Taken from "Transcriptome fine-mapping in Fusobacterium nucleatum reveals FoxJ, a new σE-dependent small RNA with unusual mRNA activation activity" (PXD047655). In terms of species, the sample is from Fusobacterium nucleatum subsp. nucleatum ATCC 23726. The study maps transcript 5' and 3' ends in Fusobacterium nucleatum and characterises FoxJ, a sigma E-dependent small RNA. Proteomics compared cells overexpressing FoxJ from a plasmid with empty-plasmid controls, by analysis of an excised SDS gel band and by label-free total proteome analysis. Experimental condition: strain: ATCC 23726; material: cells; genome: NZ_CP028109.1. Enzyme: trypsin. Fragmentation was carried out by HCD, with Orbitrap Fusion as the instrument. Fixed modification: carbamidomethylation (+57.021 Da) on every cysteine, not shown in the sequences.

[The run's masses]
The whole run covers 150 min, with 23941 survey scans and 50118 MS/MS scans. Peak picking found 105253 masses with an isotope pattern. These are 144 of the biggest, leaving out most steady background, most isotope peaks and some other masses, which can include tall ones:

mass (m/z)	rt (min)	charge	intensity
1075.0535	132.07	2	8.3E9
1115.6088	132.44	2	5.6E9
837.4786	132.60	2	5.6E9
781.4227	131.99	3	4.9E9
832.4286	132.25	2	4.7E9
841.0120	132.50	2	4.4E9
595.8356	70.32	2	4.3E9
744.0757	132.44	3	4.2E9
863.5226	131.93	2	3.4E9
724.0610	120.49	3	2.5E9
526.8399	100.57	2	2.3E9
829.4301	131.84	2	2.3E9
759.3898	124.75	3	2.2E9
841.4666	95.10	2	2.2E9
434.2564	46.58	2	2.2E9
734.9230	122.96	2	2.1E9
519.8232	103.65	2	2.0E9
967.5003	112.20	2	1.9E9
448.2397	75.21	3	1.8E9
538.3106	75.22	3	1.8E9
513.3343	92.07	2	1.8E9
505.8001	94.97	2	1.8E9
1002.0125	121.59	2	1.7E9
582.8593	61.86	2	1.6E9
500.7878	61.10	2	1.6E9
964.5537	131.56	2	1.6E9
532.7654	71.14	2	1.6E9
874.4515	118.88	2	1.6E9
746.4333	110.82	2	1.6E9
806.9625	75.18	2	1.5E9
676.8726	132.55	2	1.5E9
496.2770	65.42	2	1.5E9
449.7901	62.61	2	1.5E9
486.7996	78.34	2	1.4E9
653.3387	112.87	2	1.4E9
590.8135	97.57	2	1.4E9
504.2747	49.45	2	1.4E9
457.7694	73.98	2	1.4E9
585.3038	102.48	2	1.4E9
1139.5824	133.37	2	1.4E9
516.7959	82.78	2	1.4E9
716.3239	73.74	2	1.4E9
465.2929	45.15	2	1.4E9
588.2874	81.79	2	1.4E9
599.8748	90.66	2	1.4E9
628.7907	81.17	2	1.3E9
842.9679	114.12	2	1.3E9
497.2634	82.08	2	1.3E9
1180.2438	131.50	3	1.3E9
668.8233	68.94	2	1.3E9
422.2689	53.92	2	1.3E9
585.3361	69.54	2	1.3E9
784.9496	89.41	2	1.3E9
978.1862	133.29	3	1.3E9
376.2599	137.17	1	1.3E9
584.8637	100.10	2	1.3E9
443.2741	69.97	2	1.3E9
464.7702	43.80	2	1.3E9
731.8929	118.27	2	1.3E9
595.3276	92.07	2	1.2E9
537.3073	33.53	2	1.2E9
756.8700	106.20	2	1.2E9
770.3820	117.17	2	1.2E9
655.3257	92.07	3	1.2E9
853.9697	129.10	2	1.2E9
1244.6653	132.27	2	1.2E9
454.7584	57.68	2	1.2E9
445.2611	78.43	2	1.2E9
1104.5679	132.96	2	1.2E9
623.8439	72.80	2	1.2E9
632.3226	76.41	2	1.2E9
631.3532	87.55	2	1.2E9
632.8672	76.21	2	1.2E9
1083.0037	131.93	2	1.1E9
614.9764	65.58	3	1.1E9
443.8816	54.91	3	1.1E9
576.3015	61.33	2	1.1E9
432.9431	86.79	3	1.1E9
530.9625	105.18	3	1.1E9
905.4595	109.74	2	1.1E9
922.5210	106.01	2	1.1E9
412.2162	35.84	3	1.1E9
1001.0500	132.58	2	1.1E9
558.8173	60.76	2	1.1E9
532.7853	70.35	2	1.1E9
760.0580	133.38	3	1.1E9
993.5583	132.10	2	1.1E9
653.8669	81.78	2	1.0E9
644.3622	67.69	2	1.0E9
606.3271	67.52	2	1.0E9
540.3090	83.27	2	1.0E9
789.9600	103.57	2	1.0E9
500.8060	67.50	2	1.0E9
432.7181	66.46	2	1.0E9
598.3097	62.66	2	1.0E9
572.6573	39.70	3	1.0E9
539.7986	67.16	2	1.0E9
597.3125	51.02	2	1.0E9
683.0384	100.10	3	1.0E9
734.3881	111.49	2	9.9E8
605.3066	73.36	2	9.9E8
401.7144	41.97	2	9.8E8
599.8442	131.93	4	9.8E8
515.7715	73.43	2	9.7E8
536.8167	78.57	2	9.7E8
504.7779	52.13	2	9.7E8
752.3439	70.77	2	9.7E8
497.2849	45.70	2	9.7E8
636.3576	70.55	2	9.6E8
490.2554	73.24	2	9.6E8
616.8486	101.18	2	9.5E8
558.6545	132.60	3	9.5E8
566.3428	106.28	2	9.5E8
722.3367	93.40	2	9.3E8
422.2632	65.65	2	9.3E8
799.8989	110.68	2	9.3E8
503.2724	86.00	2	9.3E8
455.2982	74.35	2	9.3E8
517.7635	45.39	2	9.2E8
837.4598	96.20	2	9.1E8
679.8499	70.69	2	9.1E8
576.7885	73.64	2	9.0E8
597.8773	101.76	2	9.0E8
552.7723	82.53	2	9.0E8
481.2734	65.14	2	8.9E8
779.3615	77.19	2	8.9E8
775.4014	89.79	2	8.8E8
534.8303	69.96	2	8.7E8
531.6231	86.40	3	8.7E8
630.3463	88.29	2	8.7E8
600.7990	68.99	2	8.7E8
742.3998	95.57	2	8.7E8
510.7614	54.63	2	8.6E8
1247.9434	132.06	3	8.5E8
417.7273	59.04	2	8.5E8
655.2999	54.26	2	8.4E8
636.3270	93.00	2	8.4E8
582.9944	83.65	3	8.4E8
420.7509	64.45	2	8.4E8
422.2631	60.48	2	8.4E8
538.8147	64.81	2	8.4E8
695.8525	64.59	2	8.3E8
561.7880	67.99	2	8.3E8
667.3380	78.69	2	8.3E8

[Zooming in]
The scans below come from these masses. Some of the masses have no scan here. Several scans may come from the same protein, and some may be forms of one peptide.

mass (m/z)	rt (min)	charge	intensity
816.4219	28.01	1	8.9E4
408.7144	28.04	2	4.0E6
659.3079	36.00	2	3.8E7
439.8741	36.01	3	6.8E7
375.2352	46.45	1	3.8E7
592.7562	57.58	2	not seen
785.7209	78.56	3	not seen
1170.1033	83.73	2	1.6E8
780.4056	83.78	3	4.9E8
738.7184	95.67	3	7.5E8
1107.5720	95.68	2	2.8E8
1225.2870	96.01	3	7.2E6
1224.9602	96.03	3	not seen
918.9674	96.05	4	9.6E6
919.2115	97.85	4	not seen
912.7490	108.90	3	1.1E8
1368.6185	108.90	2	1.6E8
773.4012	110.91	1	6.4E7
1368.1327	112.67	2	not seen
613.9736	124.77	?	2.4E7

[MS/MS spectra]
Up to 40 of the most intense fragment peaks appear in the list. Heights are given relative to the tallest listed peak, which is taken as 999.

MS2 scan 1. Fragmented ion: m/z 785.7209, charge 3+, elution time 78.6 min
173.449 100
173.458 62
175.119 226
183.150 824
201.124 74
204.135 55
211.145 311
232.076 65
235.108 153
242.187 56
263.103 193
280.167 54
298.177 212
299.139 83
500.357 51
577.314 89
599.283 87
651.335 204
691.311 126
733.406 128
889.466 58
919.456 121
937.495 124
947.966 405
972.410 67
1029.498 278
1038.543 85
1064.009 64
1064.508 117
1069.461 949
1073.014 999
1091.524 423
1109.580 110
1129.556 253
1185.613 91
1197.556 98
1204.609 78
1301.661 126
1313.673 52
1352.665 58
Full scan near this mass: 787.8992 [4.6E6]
Likeliest peptide: PLSYGGSQGRNEATGFGVAVTMR
Confidence: firm
Lower-ranked matches: none close
From: Glutamate dehydrogenase (gluD, D5RE87)
Peak assignments:
1073.01 → y21(2+)
183.15 → a2
947.97 → y19(2+)
211.15 → b2
1029.50 → y20(2+)
1129.56 → y22(2+)
175.12 → y1
298.18 → b3
733.41 → y7
937.50 → y9
919.46 → y18(2+)
1064.51 → y21-NH3(2+)
1109.58 → y11
577.31 → y5
1038.54 → y10
201.12 → internal-LS
1064.01 → y21-H2O(2+)
1352.67 → y13
280.17 → b3-H2O

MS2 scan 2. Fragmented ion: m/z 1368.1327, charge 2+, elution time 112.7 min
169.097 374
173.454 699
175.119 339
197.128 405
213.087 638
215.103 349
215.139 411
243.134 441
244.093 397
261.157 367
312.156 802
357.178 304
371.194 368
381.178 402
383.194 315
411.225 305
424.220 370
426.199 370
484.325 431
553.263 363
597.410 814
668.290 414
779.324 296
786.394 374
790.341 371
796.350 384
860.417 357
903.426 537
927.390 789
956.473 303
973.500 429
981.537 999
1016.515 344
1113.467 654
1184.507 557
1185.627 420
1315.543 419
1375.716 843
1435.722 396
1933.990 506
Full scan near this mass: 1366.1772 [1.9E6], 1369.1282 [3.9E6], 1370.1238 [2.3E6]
Likeliest peptide: VDVPAPDVNTNGQIMAWMQDEYNK
Confidence: good
Lower-ranked matches: none close
From: Glutamate dehydrogenase (gluD, D5RE87)
Peak assignments:
312.16 → internal-DVP
927.39 → y7
1113.47 → y8
1184.51 → y9
1315.54 → y10
668.29 → y5
381.18 → internal-PAPD
796.35 → y6
424.22 → y3
426.20 → internal-PDVN
261.16 → y2
553.26 → y4
215.10 → b2
383.19 → internal-DVPA
411.23 → b4
779.32 → y6-NH3

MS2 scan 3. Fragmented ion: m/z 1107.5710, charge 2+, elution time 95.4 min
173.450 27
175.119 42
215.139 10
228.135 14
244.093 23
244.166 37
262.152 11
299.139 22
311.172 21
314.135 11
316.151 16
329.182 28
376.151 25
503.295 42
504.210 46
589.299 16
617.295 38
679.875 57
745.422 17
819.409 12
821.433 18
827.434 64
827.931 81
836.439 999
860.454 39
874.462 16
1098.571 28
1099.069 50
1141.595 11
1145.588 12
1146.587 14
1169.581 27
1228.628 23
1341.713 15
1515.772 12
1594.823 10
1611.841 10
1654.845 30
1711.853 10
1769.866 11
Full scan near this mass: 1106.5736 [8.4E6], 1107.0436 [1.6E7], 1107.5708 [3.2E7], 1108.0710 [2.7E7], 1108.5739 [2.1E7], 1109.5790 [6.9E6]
Likeliest peptide: GGITVDPSELSQRELEQLSR
Confidence: good
Lower-ranked matches: none close
From: Glutamate dehydrogenase (gluD, D5RE87)
Peak assignments:
836.44 → y14(2+)
827.93 → y14-NH3(2+)
827.43 → y14-H2O(2+)
679.88 → y11(2+)
1099.07 → precursor-NH3(2+)
175.12 → y1
503.30 → y4
1654.85 → y14-NH3
329.18 → b4
1098.57 → precursor-H2O(2+)
1228.63 → y10-NH3
311.17 → b4-H2O
745.42 → y6
316.15 → internal-TVD
874.46 → y7
1341.71 → y11-NH3
228.14 → b3
262.15 → y2
1769.87 → y15-NH3
314.14 → internal-PSE
1141.60 → y9-NH3
1711.85 → b16
215.14 → internal-IT

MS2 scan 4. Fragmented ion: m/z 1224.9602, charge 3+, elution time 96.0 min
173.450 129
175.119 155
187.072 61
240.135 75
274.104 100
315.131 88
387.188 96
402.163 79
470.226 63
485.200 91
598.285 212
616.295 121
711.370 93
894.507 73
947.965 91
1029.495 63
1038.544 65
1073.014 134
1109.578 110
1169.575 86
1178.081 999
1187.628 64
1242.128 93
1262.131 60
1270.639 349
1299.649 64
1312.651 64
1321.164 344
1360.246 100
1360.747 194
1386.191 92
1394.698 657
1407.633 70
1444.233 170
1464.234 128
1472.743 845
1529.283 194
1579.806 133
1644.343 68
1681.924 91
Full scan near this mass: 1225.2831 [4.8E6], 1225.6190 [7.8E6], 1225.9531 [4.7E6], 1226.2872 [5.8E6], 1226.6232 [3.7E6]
Relative to scan 1, this peptide measures about 1317.72 Da heavier. Recurring here: that scan's y1, y10, y11, y19(2+), y20(2+) and y21(2+).
Likeliest peptide: LSGEQTIGVFTGKPLSYGGSQGRNEATGFGVAVTMR
Confidence: good
Lower-ranked matches: none close
From: Glutamate dehydrogenase (gluD, D5RE87)
Peak assignments:
1178.08 → y23(2+)
1472.74 → y29(2+)
1394.70 → y27(2+)
1270.64 → y25(2+)
1321.16 → y26(2+)
598.29 → b6-H2O
1529.28 → y30(2+)
1444.23 → y28(2+)
175.12 → y1
1073.01 → y21(2+)
1579.81 → y31(2+)
1464.23 → y29-NH3(2+)
616.30 → b6
1109.58 → y11
274.10 → internal-SGE
387.19 → b4
1242.13 → y24(2+)
711.37 → b7-H2O
1386.19 → y27-NH3(2+)
947.97 → y19(2+)
315.13 → internal-GEQ
1169.58 → y23-NH3(2+)
402.16 → internal-SGEQ
240.14 → b3-H2O
1038.54 → y10
1312.65 → y26-NH3(2+)
1029.50 → y20(2+)
187.07 → internal-GE
1262.13 → y25-NH3(2+)

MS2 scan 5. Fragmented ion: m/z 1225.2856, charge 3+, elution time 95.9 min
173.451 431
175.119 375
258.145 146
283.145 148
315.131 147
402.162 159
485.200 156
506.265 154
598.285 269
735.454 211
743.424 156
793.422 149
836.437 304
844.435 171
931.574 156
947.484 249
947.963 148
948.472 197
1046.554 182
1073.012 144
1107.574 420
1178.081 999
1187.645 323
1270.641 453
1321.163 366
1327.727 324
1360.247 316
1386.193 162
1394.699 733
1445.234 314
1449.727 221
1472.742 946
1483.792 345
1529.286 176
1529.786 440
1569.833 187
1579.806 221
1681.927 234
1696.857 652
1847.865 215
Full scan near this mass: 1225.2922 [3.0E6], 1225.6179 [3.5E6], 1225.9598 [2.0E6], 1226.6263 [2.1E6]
Likeliest peptide: LSGEQTIGVFTGKPLSYGGSQGRNEATGFGVAVTMR selected as M+1
Confidence: good
Lower-ranked matches: none close
From: Glutamate dehydrogenase (gluD, D5RE87)
Peak assignments:
1178.08 → y23(2+)
1472.74 → y29(2+)
1394.70 → y27(2+)
1270.64 → y25(2+)
1529.79 → y30(2+) M+1
175.12 → y1
1321.16 → y26(2+)
598.29 → b6-H2O
1579.81 → y31(2+)
948.47 → y19(2+) M+1
1529.29 → y30(2+)
1386.19 → y27-NH3(2+)
402.16 → internal-SGEQ
947.96 → y19(2+)
315.13 → internal-GEQ
258.15 → b3
1073.01 → y21(2+)

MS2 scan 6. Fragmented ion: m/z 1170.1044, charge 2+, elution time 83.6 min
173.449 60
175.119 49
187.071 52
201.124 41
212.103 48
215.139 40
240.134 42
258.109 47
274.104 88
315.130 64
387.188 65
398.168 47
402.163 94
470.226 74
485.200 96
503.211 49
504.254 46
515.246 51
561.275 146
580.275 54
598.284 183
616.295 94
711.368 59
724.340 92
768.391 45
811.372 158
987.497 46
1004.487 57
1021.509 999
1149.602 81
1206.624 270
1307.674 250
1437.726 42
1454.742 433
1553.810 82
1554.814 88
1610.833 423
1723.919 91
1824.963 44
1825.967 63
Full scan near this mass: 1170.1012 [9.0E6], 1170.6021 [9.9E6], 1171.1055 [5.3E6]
Compared with scan 4, the neutral mass is about 1333.66 Da lighter. The peaks in common include scan 4's b4, b6 and y1.
Likeliest peptide: LSGEQTIGVFTGKPLSYGGSQGR
Confidence: firm
Lower-ranked matches: none close
From: Glutamate dehydrogenase (gluD, D5RE87)
Peak assignments:
1021.51 → y10
1454.74 → y14
1610.83 → y16
1206.62 → y12
1307.67 → y13
598.28 → b6-H2O
811.37 → y8
561.28 → y6
402.16 → internal-SGEQ
616.30 → b6
724.34 → y7
1723.92 → y17
274.10 → internal-SGE
1554.81 → y15 M+1
1553.81 → y15
1149.60 → y11
387.19 → b4
315.13 → internal-GEQ
1825.97 → y18 M+1
711.37 → b7-H2O
1004.49 → y10-NH3
187.07 → internal-GE
515.25 → b5
175.12 → y1
258.11 → internal-EQ
504.25 → y5
768.39 → b8-H2O
1824.96 → y18
1437.73 → y14-NH3
240.13 → b3-H2O
201.12 → b2
215.14 → internal-TI

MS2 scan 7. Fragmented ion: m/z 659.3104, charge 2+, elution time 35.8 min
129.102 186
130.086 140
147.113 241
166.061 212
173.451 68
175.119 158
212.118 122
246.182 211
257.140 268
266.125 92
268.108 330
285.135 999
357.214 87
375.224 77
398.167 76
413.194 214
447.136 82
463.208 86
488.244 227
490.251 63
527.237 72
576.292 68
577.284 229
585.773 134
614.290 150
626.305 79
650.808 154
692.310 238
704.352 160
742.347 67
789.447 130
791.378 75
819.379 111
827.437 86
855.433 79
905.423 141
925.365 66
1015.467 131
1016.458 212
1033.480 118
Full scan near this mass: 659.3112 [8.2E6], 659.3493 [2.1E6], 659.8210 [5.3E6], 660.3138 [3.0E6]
Likeliest peptide: FHQNVN[Deamidated]SDEVK
Confidence: firm
Lower-ranked matches: none close
From: Glutamate dehydrogenase (gluD, D5RE87)
Peak assignments:
285.14 → b2
257.14 → a2
147.11 → y1
692.31 → y6
577.28 → y5
413.19 → b3
1016.46 → y9-NH3
246.18 → y2
129.10 → y1-H2O
905.42 → y8
130.09 → y1-NH3
585.77 → y10(2+)
1015.47 → y9-H2O
1033.48 → y9
266.13 → internal-HQ
357.21 → y3-H2O
447.14 → internal-N[Deamidated]SDE
626.31 → b5
375.22 → y3
791.38 → y7
527.24 → b4
490.25 → y4

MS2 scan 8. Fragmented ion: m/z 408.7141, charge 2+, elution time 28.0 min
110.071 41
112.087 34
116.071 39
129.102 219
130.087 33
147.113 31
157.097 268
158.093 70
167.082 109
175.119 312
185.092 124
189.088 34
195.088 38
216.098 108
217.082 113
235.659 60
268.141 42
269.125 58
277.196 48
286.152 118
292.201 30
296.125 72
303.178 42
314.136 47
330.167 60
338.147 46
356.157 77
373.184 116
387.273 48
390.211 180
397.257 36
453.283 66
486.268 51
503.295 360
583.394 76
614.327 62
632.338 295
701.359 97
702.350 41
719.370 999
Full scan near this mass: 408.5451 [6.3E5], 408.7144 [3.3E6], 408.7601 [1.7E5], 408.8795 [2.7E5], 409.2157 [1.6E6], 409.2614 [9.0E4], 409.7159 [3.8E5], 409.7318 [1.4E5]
Likeliest peptide: PSELSQR
Confidence: firm
Lower-ranked matches: none close
From: Glutamate dehydrogenase (gluD, D5RE87)
Peak assignments:
719.37 → y6
503.30 → y4
175.12 → y1
632.34 → y5
157.10 → a2
390.21 → y3
185.09 → b2
286.15 → y2-NH3
373.18 → y3-NH3
217.08 → internal-SE
167.08 → b2-H2O
216.10 → internal-SQ
701.36 → y6-H2O
296.13 → b3-H2O
158.09 → y1-NH3
614.33 → y5-H2O
330.17 → internal-SEL
486.27 → y4-NH3
314.14 → b3
303.18 → y2
702.35 → y6-NH3
112.09 → imm. R-NH3
189.09 → internal-SE-CO

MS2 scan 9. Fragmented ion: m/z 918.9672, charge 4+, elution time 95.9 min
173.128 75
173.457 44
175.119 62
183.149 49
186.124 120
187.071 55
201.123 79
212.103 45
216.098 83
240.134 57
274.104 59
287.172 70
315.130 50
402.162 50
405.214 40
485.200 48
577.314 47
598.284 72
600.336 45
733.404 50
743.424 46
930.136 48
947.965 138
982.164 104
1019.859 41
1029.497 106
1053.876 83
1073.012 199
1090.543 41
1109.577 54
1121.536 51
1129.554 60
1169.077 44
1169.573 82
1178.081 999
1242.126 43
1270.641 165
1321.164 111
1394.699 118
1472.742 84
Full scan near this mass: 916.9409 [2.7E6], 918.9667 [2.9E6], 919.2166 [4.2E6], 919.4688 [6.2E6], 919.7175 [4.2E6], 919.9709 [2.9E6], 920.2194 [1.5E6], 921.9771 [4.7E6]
Same neutral mass as scan 4, in a different charge state and at about the same time. Shared peaks include that scan's y20(2+), y21(2+), y23(2+), y24(2+), y25(2+), y26(2+), y27(2+) and y29(2+).
Likeliest peptide: LSGEQTIGVFTGKPLSYGGSQGRNEATGFGVAVTMR
Confidence: good
Lower-ranked matches: none close
From: Glutamate dehydrogenase (gluD, D5RE87)
Peak assignments:
1178.08 → y23(2+)
1073.01 → y21(2+)
1270.64 → y25(2+)
947.97 → y19(2+)
186.12 → internal-GK
1394.70 → y27(2+)
1321.16 → y26(2+)
1029.50 → y20(2+)
982.16 → y29(3+)
1472.74 → y29(2+)
216.10 → internal-SQ
1169.57 → y23-NH3(2+)
201.12 → b2
173.13 → a2
598.28 → b6-H2O
287.17 → internal-TGK
175.12 → y1
1129.55 → y22(2+)
274.10 → internal-SGE
240.13 → b3-H2O
187.07 → internal-GE
1109.58 → y11
315.13 → internal-GEQ
402.16 → internal-SGEQ
733.40 → y7
930.14 → y27(3+)
577.31 → y5
1169.08 → y23-H2O(2+)
1242.13 → y24(2+)
1019.86 → y30(3+)
405.21 → internal-GVFT

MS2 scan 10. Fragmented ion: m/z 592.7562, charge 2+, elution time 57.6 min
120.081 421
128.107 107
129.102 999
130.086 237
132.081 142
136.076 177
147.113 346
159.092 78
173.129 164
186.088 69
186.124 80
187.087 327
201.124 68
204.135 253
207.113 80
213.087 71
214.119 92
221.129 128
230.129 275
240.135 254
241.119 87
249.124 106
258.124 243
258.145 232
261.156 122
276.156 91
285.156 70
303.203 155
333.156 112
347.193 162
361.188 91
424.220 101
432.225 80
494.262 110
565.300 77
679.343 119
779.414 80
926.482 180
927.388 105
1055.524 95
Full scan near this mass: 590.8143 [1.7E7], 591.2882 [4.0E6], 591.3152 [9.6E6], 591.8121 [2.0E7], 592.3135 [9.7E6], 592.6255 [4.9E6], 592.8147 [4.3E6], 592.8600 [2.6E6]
Against scan 2, the neutral mass is about 1550.75 Da lighter. Shared peaks include scan 2's y2, y3 and y7.
Likeliest peptide: AWMQDEYNK
Confidence: firm
Lower-ranked matches: none close
From: Glutamate dehydrogenase (gluD, D5RE87)
Peak assignments:
129.10 → y1-H2O
147.11 → y1
230.13 → a2
258.12 → b2
130.09 → y1-NH3
136.08 → imm. Y
261.16 → y2
927.39 → y7
424.22 → y3
159.09 → imm. W

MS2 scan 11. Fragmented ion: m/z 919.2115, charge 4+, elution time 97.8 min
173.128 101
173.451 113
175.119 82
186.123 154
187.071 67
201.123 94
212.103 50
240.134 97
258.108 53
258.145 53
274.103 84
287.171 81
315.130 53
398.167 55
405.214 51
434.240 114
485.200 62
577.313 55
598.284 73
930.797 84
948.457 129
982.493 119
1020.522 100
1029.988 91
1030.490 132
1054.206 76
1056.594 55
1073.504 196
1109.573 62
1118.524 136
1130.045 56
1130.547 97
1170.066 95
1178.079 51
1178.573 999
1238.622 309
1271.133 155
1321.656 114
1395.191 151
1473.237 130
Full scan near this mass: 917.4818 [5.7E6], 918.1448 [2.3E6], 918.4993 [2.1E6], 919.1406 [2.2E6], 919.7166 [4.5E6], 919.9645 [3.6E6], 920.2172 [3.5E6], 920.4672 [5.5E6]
Relative to scan 4, this peptide measures about 0.96 Da heavier. The peaks in common include that scan's y1 and y11. Moved by the same mass, divided by the ion's charge: that scan's y19(2+) to 948.46, y20(2+) to 1029.99, y21(2+) to 1073.50, y23(2+) to 1178.57, y25(2+) to 1271.13.
Likeliest peptide: LSGEQTIGVFTGKPLSYGGSQGRN[Deamidated]EATGFGVAVTMR
Confidence: fair
Lower-ranked matches: none close
From: Glutamate dehydrogenase (gluD, D5RE87), if the peptide is right
Peak assignments:
1178.57 → y23(2+)
1238.62 → y12
1073.50 → y21(2+)
1271.13 → y25(2+)
186.12 → internal-GK
1395.19 → y27(2+)
1030.49 → y20(2+) M+1
1473.24 → y29(2+)
948.46 → y19(2+)
982.49 → y29(3+)
434.24 → internal-FTGK
1321.66 → y26(2+)
173.13 → a2
1130.55 → y22(2+) M+1
240.13 → b3-H2O
1170.07 → y23-NH3(2+)
201.12 → b2
1029.99 → y20(2+)
274.10 → internal-SGE
175.12 → y1
287.17 → internal-TGK
598.28 → b6-H2O
187.07 → internal-GE
1109.57 → y11
1130.05 → y22(2+)
577.31 → y5
258.11 → internal-EQ
315.13 → internal-GEQ
258.15 → b3
405.21 → internal-GVFT

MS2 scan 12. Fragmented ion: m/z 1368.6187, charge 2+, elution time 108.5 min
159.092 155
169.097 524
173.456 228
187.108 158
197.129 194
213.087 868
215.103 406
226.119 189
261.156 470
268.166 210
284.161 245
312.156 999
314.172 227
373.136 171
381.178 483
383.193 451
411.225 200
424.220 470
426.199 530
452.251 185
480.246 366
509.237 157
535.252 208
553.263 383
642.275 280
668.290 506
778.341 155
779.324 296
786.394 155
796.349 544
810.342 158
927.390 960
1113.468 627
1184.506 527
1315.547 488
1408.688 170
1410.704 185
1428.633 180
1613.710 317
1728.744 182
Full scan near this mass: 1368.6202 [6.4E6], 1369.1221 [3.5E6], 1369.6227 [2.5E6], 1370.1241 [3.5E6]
Compared with scan 2, the neutral mass is about 0.97 Da heavier. Shared peaks include scan 2's y3, y4, y5, y6, y7, y8, y9 and y10.
Likeliest peptide: VDVPAPDVNTN[Deamidated]GQIMAWMQDEYNK
Confidence: good
Lower-ranked matches: none close
From: Glutamate dehydrogenase (gluD, D5RE87)
Peak assignments:
312.16 → internal-DVP
927.39 → y7
213.09 → internal-PD
1113.47 → y8
796.35 → y6
426.20 → internal-PDVN
1184.51 → y9
169.10 → internal-PA
668.29 → y5
1315.55 → y10
381.18 → internal-PAPD
261.16 → y2
424.22 → y3
383.19 → internal-DVPA
215.10 → b2
553.26 → y4
480.25 → internal-PAPDV
1613.71 → y13
779.32 → y6-NH3
642.28 → internal-PDVNTN[Deamidated]
314.17 → b3
268.17 → internal-VPA
535.25 → y4-H2O
411.23 → b4
197.13 → internal-VP
1728.74 → y14
1428.63 → y11
373.14 → internal-QDE
187.11 → a2
778.34 → y6-H2O
159.09 → imm. W

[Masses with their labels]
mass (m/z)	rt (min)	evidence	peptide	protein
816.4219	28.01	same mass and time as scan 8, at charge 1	PSELSQR	gluD
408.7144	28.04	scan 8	PSELSQR	gluD
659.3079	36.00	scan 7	FHQNVN[Deamidated]SDEVK	gluD
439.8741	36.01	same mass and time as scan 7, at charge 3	FHQNVN[Deamidated]SDEVK	gluD
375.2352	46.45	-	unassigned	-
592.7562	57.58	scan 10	AWMQDEYNK	gluD
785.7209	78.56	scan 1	PLSYGGSQGRNEATGFGVAVTMR	gluD
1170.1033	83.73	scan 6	LSGEQTIGVFTGKPLSYGGSQGR	gluD
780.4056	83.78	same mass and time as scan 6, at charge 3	LSGEQTIGVFTGKPLSYGGSQGR	gluD
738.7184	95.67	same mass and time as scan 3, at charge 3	GGITVDPSELSQRELEQLSR	gluD
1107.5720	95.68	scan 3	GGITVDPSELSQRELEQLSR	gluD
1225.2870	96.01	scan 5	LSGEQTIGVFTGKPLSYGGSQGRNEATGFGVAVTMR selected as M+1	gluD
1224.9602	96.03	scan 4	LSGEQTIGVFTGKPLSYGGSQGRNEATGFGVAVTMR	gluD
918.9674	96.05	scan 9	LSGEQTIGVFTGKPLSYGGSQGRNEATGFGVAVTMR	gluD
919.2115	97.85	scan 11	LSGEQTIGVFTGKPLSYGGSQGRN[Deamidated]EATGFGVAVTMR (uncertain)	gluD, if the peptide is right
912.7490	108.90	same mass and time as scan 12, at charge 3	VDVPAPDVNTN[Deamidated]GQIMAWMQDEYNK	gluD
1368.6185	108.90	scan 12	VDVPAPDVNTN[Deamidated]GQIMAWMQDEYNK	gluD
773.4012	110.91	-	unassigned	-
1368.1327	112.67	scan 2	VDVPAPDVNTNGQIMAWMQDEYNK	gluD
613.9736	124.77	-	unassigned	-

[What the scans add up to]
- Scans 1, 2, 3, 4, 5, 6, 7, 8, 9, 10 and 12: 8 peptides of Glutamate dehydrogenase (gluD, D5RE87). These scans cover residues 76-86, 108-127 and 141-200 of its 425 residues. Scan 11 may belong here too.